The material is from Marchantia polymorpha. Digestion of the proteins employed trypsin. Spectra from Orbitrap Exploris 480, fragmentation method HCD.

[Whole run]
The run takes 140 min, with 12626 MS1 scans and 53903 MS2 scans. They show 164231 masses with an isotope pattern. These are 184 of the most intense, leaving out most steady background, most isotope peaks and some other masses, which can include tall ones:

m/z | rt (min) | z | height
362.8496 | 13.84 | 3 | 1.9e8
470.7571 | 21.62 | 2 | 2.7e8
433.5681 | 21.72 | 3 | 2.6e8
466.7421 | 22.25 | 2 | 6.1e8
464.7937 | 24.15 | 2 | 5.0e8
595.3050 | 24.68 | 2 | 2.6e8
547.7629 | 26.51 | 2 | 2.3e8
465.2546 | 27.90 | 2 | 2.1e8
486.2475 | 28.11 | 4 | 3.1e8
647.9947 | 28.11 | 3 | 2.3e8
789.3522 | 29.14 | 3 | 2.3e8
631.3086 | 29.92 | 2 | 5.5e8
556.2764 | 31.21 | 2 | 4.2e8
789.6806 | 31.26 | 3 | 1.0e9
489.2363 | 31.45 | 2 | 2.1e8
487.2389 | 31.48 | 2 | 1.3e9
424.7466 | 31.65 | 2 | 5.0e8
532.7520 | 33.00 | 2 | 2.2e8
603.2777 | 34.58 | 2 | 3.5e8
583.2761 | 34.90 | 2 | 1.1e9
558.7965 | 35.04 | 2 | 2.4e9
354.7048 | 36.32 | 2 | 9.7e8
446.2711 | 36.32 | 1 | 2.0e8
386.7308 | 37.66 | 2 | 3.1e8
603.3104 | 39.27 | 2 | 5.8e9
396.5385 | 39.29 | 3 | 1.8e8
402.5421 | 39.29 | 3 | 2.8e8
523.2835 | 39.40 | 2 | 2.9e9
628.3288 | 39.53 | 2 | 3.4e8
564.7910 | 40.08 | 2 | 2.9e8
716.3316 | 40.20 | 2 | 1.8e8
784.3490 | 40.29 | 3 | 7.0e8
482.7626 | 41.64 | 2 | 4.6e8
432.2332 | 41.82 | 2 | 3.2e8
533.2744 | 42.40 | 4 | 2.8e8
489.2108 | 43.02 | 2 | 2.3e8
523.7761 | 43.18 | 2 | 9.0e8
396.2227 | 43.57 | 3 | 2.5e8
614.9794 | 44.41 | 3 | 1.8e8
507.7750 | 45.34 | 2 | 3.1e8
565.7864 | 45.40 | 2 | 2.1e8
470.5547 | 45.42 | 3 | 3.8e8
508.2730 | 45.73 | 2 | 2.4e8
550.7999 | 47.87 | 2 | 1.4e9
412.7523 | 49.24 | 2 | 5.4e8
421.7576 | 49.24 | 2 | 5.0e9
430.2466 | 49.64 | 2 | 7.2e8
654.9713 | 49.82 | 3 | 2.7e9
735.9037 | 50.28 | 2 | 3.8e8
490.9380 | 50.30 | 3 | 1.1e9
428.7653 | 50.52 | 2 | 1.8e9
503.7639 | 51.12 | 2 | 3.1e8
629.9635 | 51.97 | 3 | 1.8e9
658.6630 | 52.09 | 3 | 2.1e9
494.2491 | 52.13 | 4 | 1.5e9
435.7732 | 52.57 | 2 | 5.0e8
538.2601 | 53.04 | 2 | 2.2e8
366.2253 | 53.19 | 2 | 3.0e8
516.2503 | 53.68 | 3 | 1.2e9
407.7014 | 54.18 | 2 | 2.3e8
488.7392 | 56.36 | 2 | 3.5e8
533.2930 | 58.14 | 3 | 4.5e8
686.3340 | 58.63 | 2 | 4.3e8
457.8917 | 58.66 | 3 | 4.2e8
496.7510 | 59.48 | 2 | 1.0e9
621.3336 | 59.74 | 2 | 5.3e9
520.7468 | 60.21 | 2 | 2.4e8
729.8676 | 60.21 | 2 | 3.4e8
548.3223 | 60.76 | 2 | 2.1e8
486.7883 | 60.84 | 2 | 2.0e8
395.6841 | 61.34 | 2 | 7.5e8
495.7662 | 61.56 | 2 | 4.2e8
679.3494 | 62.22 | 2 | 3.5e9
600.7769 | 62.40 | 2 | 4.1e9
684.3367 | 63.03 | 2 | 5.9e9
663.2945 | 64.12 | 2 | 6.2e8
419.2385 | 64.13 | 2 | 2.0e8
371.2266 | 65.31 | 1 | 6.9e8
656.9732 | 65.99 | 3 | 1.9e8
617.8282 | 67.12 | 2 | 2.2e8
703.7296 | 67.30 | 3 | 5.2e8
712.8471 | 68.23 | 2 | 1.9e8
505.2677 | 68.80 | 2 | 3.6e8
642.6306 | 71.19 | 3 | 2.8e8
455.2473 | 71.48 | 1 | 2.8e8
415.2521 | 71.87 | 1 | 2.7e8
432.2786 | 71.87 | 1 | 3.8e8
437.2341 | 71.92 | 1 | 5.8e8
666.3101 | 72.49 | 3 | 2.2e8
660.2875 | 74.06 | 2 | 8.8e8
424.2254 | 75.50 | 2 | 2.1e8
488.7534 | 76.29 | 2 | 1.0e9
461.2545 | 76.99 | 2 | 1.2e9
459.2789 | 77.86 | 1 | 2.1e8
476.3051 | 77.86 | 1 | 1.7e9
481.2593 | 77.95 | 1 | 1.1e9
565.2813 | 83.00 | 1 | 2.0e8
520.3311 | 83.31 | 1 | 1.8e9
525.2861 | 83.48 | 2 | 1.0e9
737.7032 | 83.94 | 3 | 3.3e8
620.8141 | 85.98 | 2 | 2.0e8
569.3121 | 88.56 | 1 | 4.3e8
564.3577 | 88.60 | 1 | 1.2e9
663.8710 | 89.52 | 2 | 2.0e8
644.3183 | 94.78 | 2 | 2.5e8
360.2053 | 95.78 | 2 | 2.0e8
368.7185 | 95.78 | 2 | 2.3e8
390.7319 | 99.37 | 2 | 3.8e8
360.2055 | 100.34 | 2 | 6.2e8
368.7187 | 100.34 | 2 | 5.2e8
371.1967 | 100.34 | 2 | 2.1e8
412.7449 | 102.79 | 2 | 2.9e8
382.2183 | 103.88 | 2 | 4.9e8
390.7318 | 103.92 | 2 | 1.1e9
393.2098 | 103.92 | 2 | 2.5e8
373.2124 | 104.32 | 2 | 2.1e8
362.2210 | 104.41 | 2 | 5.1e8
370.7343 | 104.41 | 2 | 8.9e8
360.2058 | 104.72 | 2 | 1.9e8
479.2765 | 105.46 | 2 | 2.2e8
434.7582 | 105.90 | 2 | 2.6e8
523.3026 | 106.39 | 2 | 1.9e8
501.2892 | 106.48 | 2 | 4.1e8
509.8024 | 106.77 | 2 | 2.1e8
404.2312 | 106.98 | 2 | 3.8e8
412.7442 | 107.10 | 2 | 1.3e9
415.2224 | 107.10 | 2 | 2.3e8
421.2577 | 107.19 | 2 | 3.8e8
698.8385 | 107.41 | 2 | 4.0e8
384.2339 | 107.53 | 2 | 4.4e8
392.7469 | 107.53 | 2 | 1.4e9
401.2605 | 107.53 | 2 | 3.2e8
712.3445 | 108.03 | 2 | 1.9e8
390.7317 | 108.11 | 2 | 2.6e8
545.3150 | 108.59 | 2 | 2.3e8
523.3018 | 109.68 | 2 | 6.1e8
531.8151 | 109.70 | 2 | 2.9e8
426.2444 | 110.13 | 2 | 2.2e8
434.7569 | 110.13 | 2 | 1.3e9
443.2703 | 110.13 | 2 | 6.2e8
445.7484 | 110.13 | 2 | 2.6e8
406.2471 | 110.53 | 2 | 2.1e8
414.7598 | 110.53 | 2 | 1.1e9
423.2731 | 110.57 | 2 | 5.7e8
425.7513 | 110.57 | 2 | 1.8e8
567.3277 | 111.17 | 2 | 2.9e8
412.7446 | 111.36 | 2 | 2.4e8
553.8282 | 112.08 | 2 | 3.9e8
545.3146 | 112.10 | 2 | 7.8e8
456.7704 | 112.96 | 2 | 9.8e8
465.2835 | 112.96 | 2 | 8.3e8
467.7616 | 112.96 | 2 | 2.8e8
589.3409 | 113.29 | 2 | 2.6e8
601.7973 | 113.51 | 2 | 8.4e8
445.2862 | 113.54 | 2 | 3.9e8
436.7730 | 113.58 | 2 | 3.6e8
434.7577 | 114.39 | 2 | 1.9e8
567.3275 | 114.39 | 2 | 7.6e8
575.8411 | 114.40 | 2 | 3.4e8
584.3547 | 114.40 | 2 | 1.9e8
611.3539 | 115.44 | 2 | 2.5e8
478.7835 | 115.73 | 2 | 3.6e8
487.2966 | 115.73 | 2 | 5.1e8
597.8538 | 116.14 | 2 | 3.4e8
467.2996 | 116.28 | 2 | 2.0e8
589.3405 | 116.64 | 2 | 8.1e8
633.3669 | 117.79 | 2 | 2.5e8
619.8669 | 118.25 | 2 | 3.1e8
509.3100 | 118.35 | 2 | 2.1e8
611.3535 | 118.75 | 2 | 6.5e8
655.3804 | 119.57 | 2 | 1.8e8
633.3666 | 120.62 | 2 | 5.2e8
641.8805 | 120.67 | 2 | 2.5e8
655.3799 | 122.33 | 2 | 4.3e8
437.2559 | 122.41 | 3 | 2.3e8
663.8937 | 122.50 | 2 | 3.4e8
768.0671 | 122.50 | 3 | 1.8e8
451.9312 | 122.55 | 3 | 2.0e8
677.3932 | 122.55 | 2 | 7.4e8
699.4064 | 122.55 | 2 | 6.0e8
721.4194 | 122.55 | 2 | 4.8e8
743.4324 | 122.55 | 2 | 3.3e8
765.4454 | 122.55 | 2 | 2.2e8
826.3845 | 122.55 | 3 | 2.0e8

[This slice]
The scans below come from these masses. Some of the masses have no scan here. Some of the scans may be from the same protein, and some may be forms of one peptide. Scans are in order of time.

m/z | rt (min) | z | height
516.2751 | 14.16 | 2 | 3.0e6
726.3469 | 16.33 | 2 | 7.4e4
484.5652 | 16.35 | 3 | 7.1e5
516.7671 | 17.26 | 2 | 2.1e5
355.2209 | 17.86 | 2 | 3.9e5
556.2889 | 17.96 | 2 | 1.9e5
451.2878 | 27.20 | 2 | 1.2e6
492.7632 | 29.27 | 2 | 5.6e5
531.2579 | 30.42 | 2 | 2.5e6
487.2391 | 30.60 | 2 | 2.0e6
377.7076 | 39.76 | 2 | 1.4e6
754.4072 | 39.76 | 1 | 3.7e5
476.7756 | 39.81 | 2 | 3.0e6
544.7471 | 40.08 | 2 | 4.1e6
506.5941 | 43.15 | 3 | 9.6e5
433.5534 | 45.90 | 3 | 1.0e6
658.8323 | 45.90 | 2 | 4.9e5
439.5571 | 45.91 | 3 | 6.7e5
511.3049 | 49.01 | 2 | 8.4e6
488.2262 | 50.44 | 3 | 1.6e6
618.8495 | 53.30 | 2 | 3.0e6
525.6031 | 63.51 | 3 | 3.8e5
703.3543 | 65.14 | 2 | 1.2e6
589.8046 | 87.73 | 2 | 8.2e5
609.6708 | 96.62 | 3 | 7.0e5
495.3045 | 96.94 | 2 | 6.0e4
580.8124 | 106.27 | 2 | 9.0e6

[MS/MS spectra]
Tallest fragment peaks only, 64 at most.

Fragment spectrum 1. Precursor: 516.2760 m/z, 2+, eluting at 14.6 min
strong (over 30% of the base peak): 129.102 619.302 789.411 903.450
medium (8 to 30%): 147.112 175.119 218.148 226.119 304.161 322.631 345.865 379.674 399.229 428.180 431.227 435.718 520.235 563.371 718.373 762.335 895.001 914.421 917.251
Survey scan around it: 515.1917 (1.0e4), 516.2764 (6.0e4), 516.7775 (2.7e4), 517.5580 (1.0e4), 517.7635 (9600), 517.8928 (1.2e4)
Assignment: KNAVVSEER
Probability correct: 99%
Runners-up: none
Annotation:
ion	m/z
y_1	175.119
b_2-NH3	226.119
y_2	304.161
y_4	520.235
y_5	619.302
y_6	718.373
y_7	789.411
y_8	903.450

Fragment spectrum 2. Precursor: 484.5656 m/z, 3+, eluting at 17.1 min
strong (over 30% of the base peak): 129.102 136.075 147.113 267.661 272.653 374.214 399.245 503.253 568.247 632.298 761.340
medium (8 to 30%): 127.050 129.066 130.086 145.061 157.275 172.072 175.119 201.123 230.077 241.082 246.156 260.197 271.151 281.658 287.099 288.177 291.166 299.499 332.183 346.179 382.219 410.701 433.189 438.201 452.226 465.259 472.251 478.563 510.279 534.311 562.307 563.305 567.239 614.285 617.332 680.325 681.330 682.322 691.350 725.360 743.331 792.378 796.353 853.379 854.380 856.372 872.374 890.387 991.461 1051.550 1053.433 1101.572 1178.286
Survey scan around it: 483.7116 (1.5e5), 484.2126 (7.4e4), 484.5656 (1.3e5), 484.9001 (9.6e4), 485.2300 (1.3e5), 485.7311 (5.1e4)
Assignment: RNKYEEEEQAR
Probability correct: 99%
Runners-up: none
Annotation:
ion	m/z
imm(Y)	136.075
y_1	175.119
y_2	246.156
b_2	271.151
b_4-H2O^2	272.653
b_4^2	281.658
b_5^2	346.179
y_3	374.214
b_3-NH3	382.219
b_3	399.245
b_6^2	410.701
prec-H2O^3	478.563
y_4	503.253
a_4	534.311
b_4	562.307
y_5-H2O	614.285
y_5	632.298
b_5	691.350
y_6-H2O	743.331
y_6	761.340
y_7-H2O	872.374
y_7	890.387
Apparently also in the isolation window: GGGDLEM[+15.9949]GSK, charge 2, m/z 483.71; its peaks: y_1 147.113, b_3 172.072, b_4 287.099, y_3 291.166, y_4 438.201, y_5 567.239, y_6 680.325

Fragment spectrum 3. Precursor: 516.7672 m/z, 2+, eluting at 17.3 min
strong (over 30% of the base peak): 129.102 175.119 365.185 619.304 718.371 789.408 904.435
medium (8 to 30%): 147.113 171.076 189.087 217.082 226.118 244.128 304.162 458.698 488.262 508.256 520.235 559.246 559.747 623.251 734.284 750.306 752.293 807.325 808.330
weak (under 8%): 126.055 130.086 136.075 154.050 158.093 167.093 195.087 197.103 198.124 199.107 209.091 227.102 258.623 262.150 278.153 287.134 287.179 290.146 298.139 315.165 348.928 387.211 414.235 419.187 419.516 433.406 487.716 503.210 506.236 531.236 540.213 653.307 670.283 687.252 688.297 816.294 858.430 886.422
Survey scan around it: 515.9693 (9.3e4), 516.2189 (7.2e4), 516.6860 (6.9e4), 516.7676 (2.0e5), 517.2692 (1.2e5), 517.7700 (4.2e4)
Compared with scan 1, this peptide measures about 0.98 Da heavier. Shared peaks include scan 1's y_1, y_2, y_4, y_5, y_6 and y_7. Moved by the same mass: scan 1's y_8 to 904.435.
Assignment: KN[+0.9840]AVVSEER
Probability correct: 99%
Runners-up: none
Annotation:
ion	m/z
y_1-NH3	158.093
y_1	175.119
int(SE-CO)	189.087
b_4-NH3^2	199.107
int(SE)	217.082
b_2-H2O	226.118
b_2-NH3	227.102
b_2	244.128
y_2-NH3	287.134
b_3-NH3	298.139
y_2	304.162
b_3	315.165
b_4	414.235
y_4-NH3	503.210
prec-NH3^2	508.256
y_4	520.235
y_5	619.304
y_6	718.371
y_7	789.408
y_8-H2O	886.422
y_8	904.435

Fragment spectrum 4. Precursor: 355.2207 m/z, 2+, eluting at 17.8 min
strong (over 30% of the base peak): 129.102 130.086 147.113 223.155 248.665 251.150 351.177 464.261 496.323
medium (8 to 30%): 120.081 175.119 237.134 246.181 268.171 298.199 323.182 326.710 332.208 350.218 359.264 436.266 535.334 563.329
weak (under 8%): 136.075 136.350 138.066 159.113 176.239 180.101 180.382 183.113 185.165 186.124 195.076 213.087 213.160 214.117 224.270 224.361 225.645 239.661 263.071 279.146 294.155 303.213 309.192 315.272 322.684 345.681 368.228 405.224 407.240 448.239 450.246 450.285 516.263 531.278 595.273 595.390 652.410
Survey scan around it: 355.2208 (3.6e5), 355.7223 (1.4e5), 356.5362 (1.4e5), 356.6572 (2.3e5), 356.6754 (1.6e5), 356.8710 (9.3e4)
Assignment: GGVHIVK
Probability correct: 99%
Runners-up: none
Annotation:
ion	m/z
y_1-H2O	129.102
y_1-NH3	130.086
y_1	147.113
int(IV-CO)	185.165
a_3	186.124
int(IV)	213.160
b_3	214.117
int(HI-CO)	223.155
int(VH)	237.134
y_2	246.181
y_4^2	248.665
int(HI)	251.150
int(GVH)	294.155
y_5^2	298.199
a_4	323.182
y_6^2	326.710
int(VHI)	350.218
b_4	351.177
y_3	359.264
int(GVHI)	407.240
a_5	436.266
b_5	464.261
y_4	496.323
a_6	535.334
b_6	563.329
y_5	595.390
y_6	652.410

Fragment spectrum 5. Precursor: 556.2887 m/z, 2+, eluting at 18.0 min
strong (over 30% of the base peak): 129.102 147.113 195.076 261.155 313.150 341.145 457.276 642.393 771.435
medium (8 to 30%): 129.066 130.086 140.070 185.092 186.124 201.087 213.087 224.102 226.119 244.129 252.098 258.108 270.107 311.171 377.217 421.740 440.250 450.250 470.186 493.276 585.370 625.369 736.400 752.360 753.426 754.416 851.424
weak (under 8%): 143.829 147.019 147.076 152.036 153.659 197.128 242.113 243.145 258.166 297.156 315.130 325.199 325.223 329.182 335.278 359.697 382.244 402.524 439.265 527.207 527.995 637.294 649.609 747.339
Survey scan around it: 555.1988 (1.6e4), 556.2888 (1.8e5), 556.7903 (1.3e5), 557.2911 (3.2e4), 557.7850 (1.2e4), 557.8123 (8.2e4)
Assignment: [-17.0265]-QTGAEGKPVNK
Probability correct: 99%
Runners-up: none
Annotation:
ion	m/z
int(GA)	129.066
y_1-H2O	129.102
y_1-NH3	130.086
y_1	147.113
a_2	185.092
int(GK)	186.124
b_2-H2O	195.076
int(PV)	197.128
int(AE)	201.087
b_2	213.087
a_3	242.113
y_2-H2O	243.145
y_2-NH3	244.129
b_3-H2O	252.098
int(GAE)	258.108
y_2	261.155
b_3	270.107
int(PVN)	311.171
a_4	313.150
int(GAEG)	315.130
int(KPV)	325.223
b_4	341.145
y_7-H2O^2	377.217
int(GKPV)	382.244
y_8^2	421.740
y_4-H2O	439.265
y_4-NH3	440.250
y_9^2	450.250
y_4	457.276
b_5	470.186
b_6	527.207
y_5	585.370
y_6-NH3	625.369
b_7-H2O	637.294
y_6	642.393
b_8	752.360
y_7-H2O	753.426
y_7	771.435
b_9	851.424

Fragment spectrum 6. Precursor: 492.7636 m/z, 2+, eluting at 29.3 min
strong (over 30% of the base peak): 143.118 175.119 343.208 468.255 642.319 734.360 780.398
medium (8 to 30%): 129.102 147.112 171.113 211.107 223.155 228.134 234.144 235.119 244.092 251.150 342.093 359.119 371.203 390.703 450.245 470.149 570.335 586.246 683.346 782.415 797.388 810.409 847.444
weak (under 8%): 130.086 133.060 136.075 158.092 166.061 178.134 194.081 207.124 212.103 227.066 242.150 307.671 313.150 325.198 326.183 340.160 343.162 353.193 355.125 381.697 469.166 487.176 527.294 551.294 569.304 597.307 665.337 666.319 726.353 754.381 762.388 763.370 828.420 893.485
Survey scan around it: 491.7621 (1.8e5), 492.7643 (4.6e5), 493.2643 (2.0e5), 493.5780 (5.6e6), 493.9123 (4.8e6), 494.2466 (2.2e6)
Assignment: AVAERDPAR
Probability correct: 99%
Runners-up: none
Annotation:
ion	m/z
a_2	143.118
y_1-NH3	158.092
b_2	171.113
y_1	175.119
b_3	242.150
y_5^2	307.671
b_6-NH3^2	313.150
y_3-H2O	325.198
y_3-NH3	326.183
y_3	343.208
b_5	527.294
y_5-NH3	597.307
b_6	642.319
y_6-NH3	726.353
a_8	782.415
y_7-NH3	797.388
b_8	810.409

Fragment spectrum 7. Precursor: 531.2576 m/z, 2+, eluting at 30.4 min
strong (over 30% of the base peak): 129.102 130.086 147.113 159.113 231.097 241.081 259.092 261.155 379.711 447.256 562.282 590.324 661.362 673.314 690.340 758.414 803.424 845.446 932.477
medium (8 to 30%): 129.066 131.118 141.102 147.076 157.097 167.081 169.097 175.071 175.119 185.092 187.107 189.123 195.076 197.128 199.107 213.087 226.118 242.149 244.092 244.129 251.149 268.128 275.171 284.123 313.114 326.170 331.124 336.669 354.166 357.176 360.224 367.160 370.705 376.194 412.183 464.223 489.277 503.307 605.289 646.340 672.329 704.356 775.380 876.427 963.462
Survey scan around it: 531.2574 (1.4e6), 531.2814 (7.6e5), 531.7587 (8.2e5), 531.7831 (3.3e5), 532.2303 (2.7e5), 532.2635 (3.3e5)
Assignment: EEIQDSVNK
Probability correct: 99%
Runners-up: none
Annotation:
ion	m/z
y_1-H2O	129.102
y_1-NH3	130.086
y_1	147.113
int(SV-CO)	159.113
int(SV-H2O)	169.097
int(SV)	187.107
a_2	231.097
b_2-H2O	241.081
int(IQ)	242.149
int(QD)	244.092
y_2-NH3	244.129
b_2	259.092
y_2	261.155
int(QDS-H2O)	313.114
int(QDS)	331.124
y_6-H2O^2	336.669
b_3-H2O	354.166
int(IQD)	357.176
y_3	360.224
y_4	447.256
y_5	562.282
y_6-H2O	672.329
y_6-NH3	673.314
y_6	690.340
y_7	803.424

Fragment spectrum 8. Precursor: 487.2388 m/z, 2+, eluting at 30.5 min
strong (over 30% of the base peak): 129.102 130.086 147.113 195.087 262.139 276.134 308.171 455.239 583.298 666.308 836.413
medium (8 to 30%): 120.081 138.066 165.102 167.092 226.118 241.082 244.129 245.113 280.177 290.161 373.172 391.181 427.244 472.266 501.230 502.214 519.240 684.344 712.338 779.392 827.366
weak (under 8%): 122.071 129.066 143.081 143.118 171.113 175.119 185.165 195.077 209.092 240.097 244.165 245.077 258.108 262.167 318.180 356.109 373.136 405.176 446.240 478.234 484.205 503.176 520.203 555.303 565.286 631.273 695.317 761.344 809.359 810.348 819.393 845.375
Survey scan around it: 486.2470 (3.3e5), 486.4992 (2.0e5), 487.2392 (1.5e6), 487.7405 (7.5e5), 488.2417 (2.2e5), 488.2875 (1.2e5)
Assignment: HGIFQEDK
Probability correct: 99%
Runners-up: none
Annotation:
ion	m/z
imm(F)	120.081
y_1-H2O	129.102
y_1-NH3	130.086
int(GI-CO)	143.118
y_1	147.113
a_2	167.092
int(GI)	171.113
b_2	195.087
int(QE-H2O)	240.097
y_2-H2O	244.129
int(ED)	245.077
y_2-NH3	245.113
int(QE)	258.108
y_2	262.139
int(FQ)	276.134
a_3	280.177
b_3-H2O	290.161
b_3	308.171
int(GIF)	318.180
int(QED)	373.136
y_3-H2O	373.172
y_3	391.181
int(FQE)	405.176
a_4	427.244
int(GIFQ)	446.240
b_4	455.239
prec-H2O^2	478.234
y_4-H2O	501.230
y_4-NH3	502.214
y_4	519.240
int(FQED)	520.203
a_5	555.303
b_5-H2O	565.286
b_5	583.298
y_5	666.308
a_6	684.344
b_6-NH3	695.317
b_6	712.338
y_6	779.392
b_7-H2O	809.359
b_7-NH3	810.348
y_7-NH3	819.393
b_7	827.366
y_7	836.413

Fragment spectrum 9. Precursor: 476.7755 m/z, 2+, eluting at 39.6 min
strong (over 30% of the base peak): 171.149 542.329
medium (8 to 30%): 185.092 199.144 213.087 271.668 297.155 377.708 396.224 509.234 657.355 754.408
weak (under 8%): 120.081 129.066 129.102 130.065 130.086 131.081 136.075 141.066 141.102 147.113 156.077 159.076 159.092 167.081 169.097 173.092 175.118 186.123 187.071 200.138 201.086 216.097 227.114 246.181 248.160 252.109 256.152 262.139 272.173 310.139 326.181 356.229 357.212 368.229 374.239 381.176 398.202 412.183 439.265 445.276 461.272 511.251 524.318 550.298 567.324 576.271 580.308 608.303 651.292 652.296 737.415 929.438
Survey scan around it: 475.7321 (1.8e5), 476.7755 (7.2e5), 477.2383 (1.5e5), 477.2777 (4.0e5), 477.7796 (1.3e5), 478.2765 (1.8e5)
Assignment: VVPDPAQVK
Probability correct: 99%
Runners-up: none
Annotation:
ion	m/z
y_1-H2O	129.102
y_1-NH3	130.086
int(PA-CO)	141.102
y_1	147.113
int(PA)	169.097
a_2	171.149
int(PD-CO)	185.092
b_2	199.144
int(PD)	213.087
y_2	246.181
y_5^2	271.668
int(PAQ)	297.155
int(PDP)	310.139
y_3-H2O	356.229
y_3-NH3	357.212
y_3	374.239
y_7^2	377.708
int(PDPA)	381.176
int(PAQV)	396.224
int(DPAQ)	412.183
y_4	445.276
int(PDPAQ)	509.234
y_5	542.329
int(PDPAQV)	608.303
y_6	657.355
y_7	754.408

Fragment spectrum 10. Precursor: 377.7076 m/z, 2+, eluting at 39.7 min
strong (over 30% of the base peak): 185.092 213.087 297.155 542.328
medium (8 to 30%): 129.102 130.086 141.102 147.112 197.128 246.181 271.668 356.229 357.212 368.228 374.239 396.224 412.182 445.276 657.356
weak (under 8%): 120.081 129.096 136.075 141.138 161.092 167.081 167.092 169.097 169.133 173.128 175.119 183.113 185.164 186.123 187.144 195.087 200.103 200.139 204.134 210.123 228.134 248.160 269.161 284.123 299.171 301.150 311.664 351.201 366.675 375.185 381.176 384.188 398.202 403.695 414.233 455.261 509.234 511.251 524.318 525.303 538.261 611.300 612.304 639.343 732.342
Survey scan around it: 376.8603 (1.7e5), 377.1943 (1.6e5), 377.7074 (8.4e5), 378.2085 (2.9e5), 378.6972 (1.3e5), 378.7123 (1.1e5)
Relative to scan 9, the neutral mass is about 198.14 Da lighter. Shared peaks include scan 9's y_1, y_2, y_3, y_4, y_5, y_5^2 and y_6.
Assignment: PDPAQVK
Probability correct: 99%
Runners-up: none
Annotation:
ion	m/z
y_1-H2O	129.102
y_1-NH3	130.086
int(PA-CO)	141.102
y_1	147.112
int(PA)	169.097
a_2	185.092
int(AQ)	200.103
int(QV-CO)	200.139
b_2	213.087
int(QV)	228.134
y_2	246.181
y_5^2	271.668
int(DPA)	284.123
int(PAQ)	297.155
int(AQV)	299.171
y_3-H2O	356.229
y_3-NH3	357.212
y_3	374.239
b_4	381.176
int(PAQV)	396.224
int(DPAQ)	412.182
y_4	445.276
b_5	509.234
y_5-NH3	525.303
y_5	542.328
y_6-H2O	639.343
y_6	657.356

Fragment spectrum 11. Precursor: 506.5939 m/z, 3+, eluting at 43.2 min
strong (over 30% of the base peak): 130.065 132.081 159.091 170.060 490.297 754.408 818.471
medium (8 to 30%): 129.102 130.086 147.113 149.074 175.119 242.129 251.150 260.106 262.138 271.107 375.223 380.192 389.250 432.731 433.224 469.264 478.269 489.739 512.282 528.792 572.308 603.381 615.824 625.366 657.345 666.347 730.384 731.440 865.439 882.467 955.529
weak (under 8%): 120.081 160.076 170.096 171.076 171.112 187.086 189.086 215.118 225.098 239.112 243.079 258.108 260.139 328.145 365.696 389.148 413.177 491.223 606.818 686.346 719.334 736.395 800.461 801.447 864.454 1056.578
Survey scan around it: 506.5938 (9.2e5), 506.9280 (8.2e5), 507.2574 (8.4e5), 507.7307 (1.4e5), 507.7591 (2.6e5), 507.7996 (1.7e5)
Assignment: WTSSTHSQITTIR
Probability correct: 99%
Runners-up: none
Annotation:
ion	m/z
imm(W)	159.091
int(TS-H2O)	171.076
y_1	175.119
int(TS)	189.086
int(HS)	225.098
int(TH)	239.112
a_2	260.139
y_3	389.250
int(SSTH)	413.177
y_8-H2O^2	469.264
y_8^2	478.269
y_4	490.297
y_9^2	528.792
y_10^2	572.308
y_5	603.381
y_11-H2O^2	606.818
y_11^2	615.824
y_12-H2O^2	657.345
y_12^2	666.347
y_6	731.440
y_7-H2O	800.461
y_7-NH3	801.447
y_7	818.471
y_8	955.529
y_9	1056.578

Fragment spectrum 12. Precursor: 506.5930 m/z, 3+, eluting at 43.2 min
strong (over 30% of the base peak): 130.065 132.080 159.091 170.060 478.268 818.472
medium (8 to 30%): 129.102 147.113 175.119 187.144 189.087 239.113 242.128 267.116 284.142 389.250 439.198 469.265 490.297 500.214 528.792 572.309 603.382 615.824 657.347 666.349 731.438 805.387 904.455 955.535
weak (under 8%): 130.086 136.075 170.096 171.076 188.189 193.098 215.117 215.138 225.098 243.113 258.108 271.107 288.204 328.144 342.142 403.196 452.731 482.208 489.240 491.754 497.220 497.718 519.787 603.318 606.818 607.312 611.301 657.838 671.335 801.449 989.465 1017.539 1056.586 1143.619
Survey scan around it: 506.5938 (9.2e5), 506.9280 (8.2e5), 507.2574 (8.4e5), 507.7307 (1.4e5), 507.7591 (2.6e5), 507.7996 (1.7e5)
The same precursor as scan 11 and at about the same time. Shared peaks include scan 11's y_7, y_8, y_8^2, y_9, y_9^2, y_10^2, y_11^2 and y_12^2.
Assignment: WTSSTHSQITTIR
Probability correct: 99%
Runners-up: none
Annotation:
ion	m/z
imm(W)	159.091
int(TS-H2O)	171.076
y_1	175.119
int(IT-CO)	187.144
int(TS)	189.087
int(IT)	215.138
int(HS)	225.098
int(TH)	239.113
y_2	288.204
y_3	389.250
y_8-H2O^2	469.265
y_8^2	478.268
y_4	490.297
y_9-H2O^2	519.787
y_9^2	528.792
y_10^2	572.309
y_5	603.382
y_11-H2O^2	606.818
y_11-NH3^2	607.312
y_11^2	615.824
y_12-H2O^2	657.347
y_12-NH3^2	657.838
y_12^2	666.349
y_6	731.438
y_7-NH3	801.449
y_7	818.472
y_8	955.535
y_9	1056.586
y_10	1143.619

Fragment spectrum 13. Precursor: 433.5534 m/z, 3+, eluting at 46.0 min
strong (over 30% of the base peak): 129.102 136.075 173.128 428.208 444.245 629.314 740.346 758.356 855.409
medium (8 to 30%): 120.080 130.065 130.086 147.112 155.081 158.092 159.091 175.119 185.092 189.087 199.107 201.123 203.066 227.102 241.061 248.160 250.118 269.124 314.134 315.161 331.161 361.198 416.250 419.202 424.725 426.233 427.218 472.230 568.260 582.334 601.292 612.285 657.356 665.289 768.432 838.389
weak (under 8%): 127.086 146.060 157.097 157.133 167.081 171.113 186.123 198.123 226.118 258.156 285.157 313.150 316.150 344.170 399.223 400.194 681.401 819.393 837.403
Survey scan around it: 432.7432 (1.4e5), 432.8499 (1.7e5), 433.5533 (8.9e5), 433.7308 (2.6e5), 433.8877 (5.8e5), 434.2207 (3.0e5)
Assignment: KSDLPEGT[-18.0106]QWR
Probability correct: 90%
Runners-up: none
Annotation:
ion	m/z
y_1-NH3	158.092
imm(W)	159.091
y_1	175.119
b_2-H2O	198.123
b_2-NH3	199.107
int(SD)	203.066
int(PE)	227.102
int(GT[-18.0106]Q)	269.124
b_3-H2O	313.150
b_3-NH3	314.134
y_5^2	315.161
int(SDL)	316.150
b_3	331.161
y_2-NH3	344.170
y_2	361.198
a_4	416.250
y_7-H2O^2	419.202
b_4-H2O	426.233
b_4-NH3	427.218
y_7^2	428.208
b_4	444.245
y_3-NH3	472.230
y_5-NH3	612.285
y_5	629.314
y_6-H2O	740.346
y_6	758.356
y_7-H2O	837.403
y_7-NH3	838.389
y_7	855.409

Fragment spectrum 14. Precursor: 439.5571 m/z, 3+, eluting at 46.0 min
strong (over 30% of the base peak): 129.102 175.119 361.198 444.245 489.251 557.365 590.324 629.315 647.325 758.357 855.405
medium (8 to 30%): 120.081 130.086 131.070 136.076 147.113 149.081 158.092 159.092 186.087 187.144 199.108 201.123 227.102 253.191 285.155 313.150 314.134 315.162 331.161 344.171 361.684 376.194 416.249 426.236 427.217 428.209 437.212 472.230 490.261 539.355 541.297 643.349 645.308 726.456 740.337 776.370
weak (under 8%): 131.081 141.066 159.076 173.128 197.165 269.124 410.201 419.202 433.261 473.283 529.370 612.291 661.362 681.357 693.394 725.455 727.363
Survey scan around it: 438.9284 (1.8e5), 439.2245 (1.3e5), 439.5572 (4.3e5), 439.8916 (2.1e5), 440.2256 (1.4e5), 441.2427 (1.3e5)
Relative to scan 13, this peptide measures about 18.01 Da heavier. Recurring here: that scan's b_3, b_4, y_1 and y_2. Moved by the same mass, divided by the ion's charge: scan 13's y_5 to 647.325, y_6 to 776.370, y_7^2 to 437.212.
Assignment: KSDLPEGTQWR
Probability correct: 99%
Runners-up: none
Annotation:
ion	m/z
int(GT-CO)	131.081
int(GT-H2O)	141.066
y_1-NH3	158.092
int(GT)	159.076
imm(W)	159.092
y_1	175.119
b_2-NH3	199.108
int(PE)	227.102
b_3-H2O	313.150
b_3-NH3	314.134
y_5-H2O^2	315.162
b_3	331.161
y_2-NH3	344.171
y_2	361.198
a_4	416.249
b_4-H2O	426.236
b_4-NH3	427.217
y_7-H2O^2	428.209
y_7^2	437.212
b_4	444.245
y_3-NH3	472.230
y_3	489.251
b_5	541.297
y_5-H2O	629.315
y_5	647.325
b_7	727.363
y_6-H2O	758.357
y_6	776.370
y_7-H2O	855.405

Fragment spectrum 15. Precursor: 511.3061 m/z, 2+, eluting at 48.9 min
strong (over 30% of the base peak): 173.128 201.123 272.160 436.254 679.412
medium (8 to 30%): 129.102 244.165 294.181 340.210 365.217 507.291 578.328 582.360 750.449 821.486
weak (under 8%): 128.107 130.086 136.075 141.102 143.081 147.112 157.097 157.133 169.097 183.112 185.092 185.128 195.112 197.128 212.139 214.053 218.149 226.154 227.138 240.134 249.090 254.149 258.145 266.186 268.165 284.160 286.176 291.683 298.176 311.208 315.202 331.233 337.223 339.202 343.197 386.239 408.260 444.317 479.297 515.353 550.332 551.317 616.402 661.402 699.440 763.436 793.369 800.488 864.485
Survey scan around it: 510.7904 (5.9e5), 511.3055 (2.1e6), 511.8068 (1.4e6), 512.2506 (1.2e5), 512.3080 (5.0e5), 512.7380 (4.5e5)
Assignment: SLAAPPVAAPK
Probability correct: 99%
Runners-up: none
Annotation:
ion	m/z
y_1-H2O	129.102
y_1-NH3	130.086
int(AP-CO)	141.102
int(AA)	143.081
y_1	147.112
int(LA-CO)	157.133
int(AP)	169.097
a_2	173.128
b_2-H2O	183.112
int(LA)	185.128
int(PP)	195.112
int(PV)	197.128
b_2	201.123
y_2-H2O	226.154
y_2-NH3	227.138
int(AAP)	240.134
y_2	244.165
b_3-H2O	254.149
int(PVA)	268.165
b_3	272.160
y_6^2	291.683
int(PPV)	294.181
y_3-NH3	298.176
y_3	315.202
int(PVAA)	339.202
y_7^2	340.210
b_4	343.197
int(APPV)	365.217
y_4	386.239
int(PPVAA)	436.254
y_6	582.360
y_7	679.412
y_8	750.449
y_9	821.486

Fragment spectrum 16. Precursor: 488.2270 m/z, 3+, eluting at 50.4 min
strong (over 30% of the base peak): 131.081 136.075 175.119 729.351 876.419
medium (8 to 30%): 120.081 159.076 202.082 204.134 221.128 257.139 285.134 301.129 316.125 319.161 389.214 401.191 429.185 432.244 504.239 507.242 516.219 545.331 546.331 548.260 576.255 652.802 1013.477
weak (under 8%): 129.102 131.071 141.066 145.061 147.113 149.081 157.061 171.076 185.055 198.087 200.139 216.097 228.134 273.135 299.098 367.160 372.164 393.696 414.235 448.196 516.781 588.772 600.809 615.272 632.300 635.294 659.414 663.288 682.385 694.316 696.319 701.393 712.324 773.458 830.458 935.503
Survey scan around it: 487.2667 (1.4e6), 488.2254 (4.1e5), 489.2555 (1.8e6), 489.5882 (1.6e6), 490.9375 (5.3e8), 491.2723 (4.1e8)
Assignment: ASGAYHFPQDVDR
Probability correct: 99%
Runners-up: none
Annotation:
ion	m/z
imm(F)	120.081
a_2	131.081
imm(Y)	136.075
b_2-H2O	141.066
int(SG)	145.061
b_2	159.076
y_1	175.119
b_3-H2O	198.087
b_3	216.097
int(HF-CO)	257.139
int(YH-CO)	273.135
int(HF)	285.134
int(YH)	301.129
int(AYH)	372.164
y_3	389.214
int(GAYH)	429.185
int(YHF)	448.196
y_4	504.239
y_8^2	507.242
y_9^2	588.772
y_5-NH3	615.272
y_5	632.300
y_11^2	652.802
y_12^2	696.319
y_6-NH3	712.324
y_6	729.351
y_7	876.419
y_8	1013.477

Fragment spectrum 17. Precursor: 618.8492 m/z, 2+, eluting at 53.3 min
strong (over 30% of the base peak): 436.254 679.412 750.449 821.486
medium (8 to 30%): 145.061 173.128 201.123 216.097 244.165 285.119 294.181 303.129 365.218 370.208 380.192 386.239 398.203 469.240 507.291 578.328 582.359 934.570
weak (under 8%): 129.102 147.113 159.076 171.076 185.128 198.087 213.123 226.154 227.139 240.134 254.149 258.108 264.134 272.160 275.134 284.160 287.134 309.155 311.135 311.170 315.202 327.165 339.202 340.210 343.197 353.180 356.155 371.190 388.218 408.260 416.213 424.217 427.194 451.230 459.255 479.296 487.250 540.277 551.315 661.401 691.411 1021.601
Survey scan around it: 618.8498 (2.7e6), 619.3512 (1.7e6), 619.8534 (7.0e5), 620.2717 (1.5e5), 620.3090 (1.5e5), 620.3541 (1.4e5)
Compared with scan 15, this peptide measures about 215.09 Da heavier. The peaks in common include scan 15's y_2, y_3, y_4, y_6, y_7, y_7^2, y_8 and y_9. Moved by the same mass: that scan's b_2 to 416.213 (b_5 here), b_3 to 487.250 (b_6 here).
Assignment: SGASLAAPPVAAPK
Probability correct: 99%
Runners-up: none
Annotation:
ion	m/z
y_1-H2O	129.102
b_2	145.061
y_1	147.113
int(AS)	159.076
int(SL-CO)	173.128
int(LA)	185.128
b_3-H2O	198.087
int(SL)	201.123
b_3	216.097
y_2-H2O	226.154
y_2-NH3	227.139
int(AAP)	240.134
y_2	244.165
int(ASL-H2O)	254.149
int(ASL)	272.160
a_4	275.134
b_4-H2O	285.119
int(PPV)	294.181
b_4	303.129
y_3	315.202
int(PVAA)	339.202
y_7^2	340.210
int(ASLA)	343.197
int(APPV)	365.218
y_4	386.239
a_5	388.218
b_5-H2O	398.203
b_5	416.213
int(PPVAA)	436.254
a_6	459.255
b_6-H2O	469.240
b_6	487.250
b_7-H2O	540.277
y_6	582.359
y_7	679.412
y_8	750.449
y_9	821.486
y_10	934.570
y_11	1021.601

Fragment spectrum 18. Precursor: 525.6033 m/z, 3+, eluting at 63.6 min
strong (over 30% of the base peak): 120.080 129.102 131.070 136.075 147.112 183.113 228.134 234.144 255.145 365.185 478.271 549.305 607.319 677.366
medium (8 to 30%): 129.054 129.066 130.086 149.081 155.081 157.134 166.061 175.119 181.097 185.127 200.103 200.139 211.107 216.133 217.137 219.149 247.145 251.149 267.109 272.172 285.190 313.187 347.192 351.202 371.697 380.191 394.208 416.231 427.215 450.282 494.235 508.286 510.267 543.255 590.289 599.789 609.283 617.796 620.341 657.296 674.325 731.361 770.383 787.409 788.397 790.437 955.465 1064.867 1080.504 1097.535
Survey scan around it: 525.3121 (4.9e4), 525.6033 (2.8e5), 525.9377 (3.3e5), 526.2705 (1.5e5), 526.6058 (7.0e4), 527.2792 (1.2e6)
Assignment: LNIHEYQGAALMSK
Probability correct: 99%
Runners-up: none
Annotation:
ion	m/z
int(GA)	129.066
y_1-H2O	129.102
y_1-NH3	130.086
imm(Y)	136.075
y_1	147.112
int(AL-CO)	157.134
int(AL)	185.127
int(GAA)	200.103
a_2	200.139
b_2-NH3	211.107
y_2-H2O	216.133
b_2	228.134
y_2	234.144
int(IH)	251.149
int(HE)	267.109
int(GAAL)	313.187
y_3	365.185
int(IHE)	380.191
y_8-H2O^2	394.208
a_4	450.282
b_4	478.271
int(NIHE)	494.235
int(IHEY)	543.255
y_5	549.305
b_5-NH3	590.289
b_5	607.319
y_11-NH3^2	609.283
y_11^2	617.796
y_6	620.341
y_7	677.366
y_13^2	731.361
b_6	770.383
y_8-H2O	787.409
y_8-NH3	788.397
b_8	955.465
b_10-NH3	1080.504
b_10	1097.535

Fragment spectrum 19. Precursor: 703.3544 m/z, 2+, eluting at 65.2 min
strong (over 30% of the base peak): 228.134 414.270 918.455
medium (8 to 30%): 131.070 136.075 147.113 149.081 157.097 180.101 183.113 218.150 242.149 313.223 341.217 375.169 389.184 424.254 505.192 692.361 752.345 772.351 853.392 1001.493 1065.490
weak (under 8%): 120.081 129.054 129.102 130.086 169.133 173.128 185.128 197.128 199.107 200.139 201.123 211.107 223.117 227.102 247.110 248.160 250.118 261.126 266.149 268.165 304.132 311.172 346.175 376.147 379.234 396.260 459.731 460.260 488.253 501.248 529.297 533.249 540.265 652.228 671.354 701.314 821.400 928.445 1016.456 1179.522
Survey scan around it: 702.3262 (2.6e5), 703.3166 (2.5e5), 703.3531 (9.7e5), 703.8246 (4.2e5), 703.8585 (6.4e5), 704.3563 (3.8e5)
Assignment: VGALM[+15.9949]PEYDPVAK
Probability correct: 99%
Runners-up: none
Annotation:
ion	m/z
a_2	129.102
y_1-NH3	130.086
imm(Y)	136.075
y_1	147.113
b_2	157.097
int(PV-CO)	169.133
int(AL)	185.128
int(PV)	197.128
int(PE-CO)	199.107
a_3	200.139
y_2-NH3	201.123
y_2	218.150
int(PE)	227.102
b_3	228.134
int(GAL)	242.149
int(LM[+15.9949])	261.126
int(PVA)	268.165
a_4	313.223
b_4	341.217
int(YDP)	376.147
int(GALM[+15.9949])	389.184
y_4-H2O	396.260
y_4	414.270
b_5-CH4SO	424.254
y_8^2	459.731
a_5	460.260
b_5	488.253
y_9-CH4SO^2	501.248
int(PEYD)	505.192
y_5	529.297
y_9^2	533.249
prec-CH4SO^2	671.354
y_6	692.361
int(PEYDPV)	701.314
y_7	821.400
y_8	918.455
b_9-CH4SO	928.445
y_9-CH4SO	1001.493
y_9	1065.490

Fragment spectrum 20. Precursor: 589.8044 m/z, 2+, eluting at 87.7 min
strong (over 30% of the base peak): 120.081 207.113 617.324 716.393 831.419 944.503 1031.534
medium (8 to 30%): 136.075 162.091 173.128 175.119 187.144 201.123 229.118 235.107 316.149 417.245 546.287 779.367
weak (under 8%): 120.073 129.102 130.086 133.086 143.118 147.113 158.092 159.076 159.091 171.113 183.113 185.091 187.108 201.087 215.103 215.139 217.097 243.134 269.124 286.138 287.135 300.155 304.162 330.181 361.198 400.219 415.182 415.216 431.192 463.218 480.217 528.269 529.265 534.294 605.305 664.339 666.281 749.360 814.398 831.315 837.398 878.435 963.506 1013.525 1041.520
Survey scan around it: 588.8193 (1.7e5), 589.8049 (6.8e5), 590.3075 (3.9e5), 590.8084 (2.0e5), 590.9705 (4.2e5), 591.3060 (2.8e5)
Assignment: FSIDVAEIER
Probability correct: 99%
Runners-up: none
Annotation:
ion	m/z
imm(F)	120.081
int(VA-CO)	143.118
y_1-NH3	158.092
int(VA)	171.113
int(SI-CO)	173.128
y_1	175.119
int(SI-H2O)	183.113
int(DV-CO)	187.108
int(AE)	201.087
int(SI)	201.123
a_2	207.113
int(DV)	215.103
int(EI-CO)	215.139
b_2-H2O	217.097
int(ID)	229.118
b_2	235.107
int(EI)	243.134
int(DVA)	286.138
y_2-NH3	287.135
int(VAE)	300.155
y_2	304.162
int(SID)	316.149
b_3-H2O	330.181
y_3-NH3	400.219
int(DVAE)	415.182
int(SIDV)	415.216
y_3	417.245
b_4	463.218
y_4-NH3	529.265
y_4	546.287
y_5	617.324
y_6	716.393
y_7-NH3	814.398
y_7	831.419
y_8	944.503
y_9-H2O	1013.525
y_9	1031.534

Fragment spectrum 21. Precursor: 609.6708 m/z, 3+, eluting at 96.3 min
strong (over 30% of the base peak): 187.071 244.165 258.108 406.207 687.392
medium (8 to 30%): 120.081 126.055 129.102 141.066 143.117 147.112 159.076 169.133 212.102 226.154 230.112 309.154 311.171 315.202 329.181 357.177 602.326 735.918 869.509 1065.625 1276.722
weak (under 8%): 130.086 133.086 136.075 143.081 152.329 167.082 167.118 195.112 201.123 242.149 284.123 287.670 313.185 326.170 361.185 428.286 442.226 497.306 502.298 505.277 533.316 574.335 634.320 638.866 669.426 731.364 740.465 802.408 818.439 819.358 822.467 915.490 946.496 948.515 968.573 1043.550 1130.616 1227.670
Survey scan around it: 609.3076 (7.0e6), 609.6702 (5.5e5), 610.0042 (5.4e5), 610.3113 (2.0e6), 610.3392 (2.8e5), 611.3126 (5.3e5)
Assignment: ADAVPPPNPVEALQLAPK
Probability correct: 99%
Runners-up: none
Annotation:
ion	m/z
y_1-H2O	129.102
y_1-NH3	130.086
y_1	147.112
a_2	159.076
int(PP-CO)	167.118
b_2	187.071
int(PP)	195.112
int(PN)	212.102
y_2-H2O	226.154
a_3	230.112
int(LQ)	242.149
y_2	244.165
b_3	258.108
int(PPN)	309.154
int(NPV)	311.171
int(ALQ)	313.185
y_3	315.202
int(PVE)	326.170
a_4	329.181
b_4	357.177
int(PPPN)	406.207
y_4	428.286
int(EALQ)	442.226
int(PPNPV)	505.277
y_10^2	533.316
int(PPPNPV)	602.326
int(PPNPVE)	634.320
y_12^2	638.866
y_6	669.426
y_13^2	687.392
y_14^2	735.918
y_7	740.465
y_8	869.509
y_9	968.573
y_10	1065.625
y_12	1276.722

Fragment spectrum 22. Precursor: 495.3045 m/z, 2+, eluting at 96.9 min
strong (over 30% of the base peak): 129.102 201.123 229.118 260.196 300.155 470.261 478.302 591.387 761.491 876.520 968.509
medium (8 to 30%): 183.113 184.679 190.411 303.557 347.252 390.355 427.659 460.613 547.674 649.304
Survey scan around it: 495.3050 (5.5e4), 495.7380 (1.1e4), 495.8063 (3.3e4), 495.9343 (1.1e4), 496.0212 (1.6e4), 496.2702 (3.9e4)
Assignment: IDAVLAFIK
Probability correct: 99%
Runners-up: none
Annotation:
ion	m/z
y_1-H2O	129.102
a_2	201.123
b_2	229.118
y_2	260.196
b_3	300.155
y_4	478.302
y_5	591.387
y_7	761.491
y_8	876.520

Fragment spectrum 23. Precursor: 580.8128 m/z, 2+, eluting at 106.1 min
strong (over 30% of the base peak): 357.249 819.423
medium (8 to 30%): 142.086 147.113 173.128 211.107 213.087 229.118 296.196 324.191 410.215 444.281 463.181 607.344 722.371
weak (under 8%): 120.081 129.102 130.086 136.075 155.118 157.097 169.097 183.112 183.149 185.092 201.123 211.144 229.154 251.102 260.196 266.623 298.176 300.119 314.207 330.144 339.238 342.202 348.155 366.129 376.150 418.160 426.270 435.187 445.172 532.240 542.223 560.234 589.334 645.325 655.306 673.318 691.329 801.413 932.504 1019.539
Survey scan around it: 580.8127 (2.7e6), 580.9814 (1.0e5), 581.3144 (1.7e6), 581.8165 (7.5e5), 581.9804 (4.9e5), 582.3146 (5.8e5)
Assignment: [+42.0106]-VSIPDYSPLK
Probability correct: 99%
Runners-up: none
Annotation:
ion	m/z
y_1-H2O	129.102
y_1-NH3	130.086
imm(Y)	136.075
b_1	142.086
y_1	147.113
int(SP-CO)	157.097
int(IP-CO)	183.149
int(SP)	185.092
a_2	201.123
b_2-H2O	211.107
int(IP)	211.144
int(PD)	213.087
b_2	229.118
int(YS)	251.102
y_2	260.196
int(SIP)	298.176
a_3	314.207
b_3-H2O	324.191
int(YSP-H2O)	330.144
y_3-H2O	339.238
b_3	342.202
int(YSP)	348.155
y_3	357.249
int(DYS)	366.129
int(PDY)	376.150
y_7^2	410.215
y_4-H2O	426.270
y_4	444.281
int(PDYS)	463.181
int(PDYSP)	560.234
y_5-H2O	589.334
y_5	607.344
int(PDYSPL)	673.318
y_6	722.371
y_7-H2O	801.413
y_7	819.423
y_8	932.504
y_9	1019.539

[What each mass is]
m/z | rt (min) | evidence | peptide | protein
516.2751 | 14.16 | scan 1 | KNAVVSEER | AAA+ ATPase domain-containing protein (A0A176WQF9)
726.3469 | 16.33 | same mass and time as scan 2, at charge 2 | RNKYEEEEQAR | Uncharacterized protein (A0A176VT94)
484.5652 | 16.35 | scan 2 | RNKYEEEEQAR | Uncharacterized protein (A0A176VT94)
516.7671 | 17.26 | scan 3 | KN[+0.9840]AVVSEER | AAA+ ATPase domain-containing protein (A0A176WQF9)
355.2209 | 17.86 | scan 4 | GGVHIVK | Succinate--CoA ligase [ADP-forming] subunit beta, mitochondrial (A0A176VDU7)
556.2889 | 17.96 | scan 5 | [-17.0265]-QTGAEGKPVNK | Succinate--CoA ligase [ADP-forming] subunit beta, mitochondrial (A0A176VDU7)
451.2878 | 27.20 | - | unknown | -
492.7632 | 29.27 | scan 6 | AVAERDPAR | t-SNARE coiled-coil homology domain-containing protein (A0A176VTC6)
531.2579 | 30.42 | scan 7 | EEIQDSVNK | t-SNARE coiled-coil homology domain-containing protein (A0A176VTC6)
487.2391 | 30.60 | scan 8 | HGIFQEDK | Uncharacterized protein (A0A176VT94)
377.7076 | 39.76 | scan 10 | PDPAQVK | Uncharacterized protein (A0A176VT94)
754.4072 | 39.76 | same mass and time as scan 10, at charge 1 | PDPAQVK | Uncharacterized protein (A0A176VT94)
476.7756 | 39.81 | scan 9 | VVPDPAQVK | Uncharacterized protein (A0A176VT94)
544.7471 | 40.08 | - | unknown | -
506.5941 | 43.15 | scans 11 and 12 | WTSSTHSQITTIR | t-SNARE coiled-coil homology domain-containing protein (A0A176VTC6)
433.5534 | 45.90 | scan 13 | KSDLPEGT[-18.0106]QWR | AAA+ ATPase domain-containing protein (A0A176WQF9)
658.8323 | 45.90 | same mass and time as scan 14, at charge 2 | KSDLPEGTQWR | AAA+ ATPase domain-containing protein (A0A176WQF9)
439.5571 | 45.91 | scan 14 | KSDLPEGTQWR | AAA+ ATPase domain-containing protein (A0A176WQF9)
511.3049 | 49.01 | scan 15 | SLAAPPVAAPK | AAA+ ATPase domain-containing protein (A0A176WQF9)
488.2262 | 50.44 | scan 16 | ASGAYHFPQDVDR | Uncharacterized protein (A0A176VT94)
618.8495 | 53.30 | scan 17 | SGASLAAPPVAAPK | AAA+ ATPase domain-containing protein (A0A176WQF9)
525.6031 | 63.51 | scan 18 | LNIHEYQGAALMSK | Succinate--CoA ligase [ADP-forming] subunit beta, mitochondrial (A0A176VDU7)
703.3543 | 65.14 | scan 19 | VGALM[+15.9949]PEYDPVAK | AAA+ ATPase domain-containing protein (A0A176WQF9)
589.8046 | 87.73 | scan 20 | FSIDVAEIER | t-SNARE coiled-coil homology domain-containing protein (A0A176VTC6)
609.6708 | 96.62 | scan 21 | ADAVPPPNPVEALQLAPK | AAA+ ATPase domain-containing protein (A0A176WQF9)
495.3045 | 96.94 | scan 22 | IDAVLAFIK | Uncharacterized protein (A0A176VT94)
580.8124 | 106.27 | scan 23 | [+42.0106]-VSIPDYSPLK | Uncharacterized protein (A0A176VT94)

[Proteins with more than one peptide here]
- Scans 1, 3, 13, 14, 15, 17, 19 and 21: 6 peptides of AAA+ ATPase domain-containing protein (AXG93_2528s1390, A0A176WQF9). These scans cover residues 92-109, 116-140, 512-520 and 534-546 of its 719 residues.
- Scans 2, 8, 9, 10, 16, 22 and 23: 7 peptides of Uncharacterized protein (AXG93_4079s1300, A0A176VT94). These scans cover residues 140-160, 242-250, 271-279 and 392-412 of its 737 residues.
- Scans 4, 5 and 18: 3 peptides of Succinate--CoA ligase [ADP-forming] subunit beta, mitochondrial (AXG93_1923s1180, A0A176VDU7). These scans cover residues 43-56, 109-115 and 135-145 of its 491 residues.
- Scans 6, 7, 11, 12 and 20: 4 peptides of t-SNARE coiled-coil homology domain-containing protein (AXG93_4625s1030, A0A176VTC6). These scans cover residues 12-20, 65-83 and 87-99 of its 254 residues.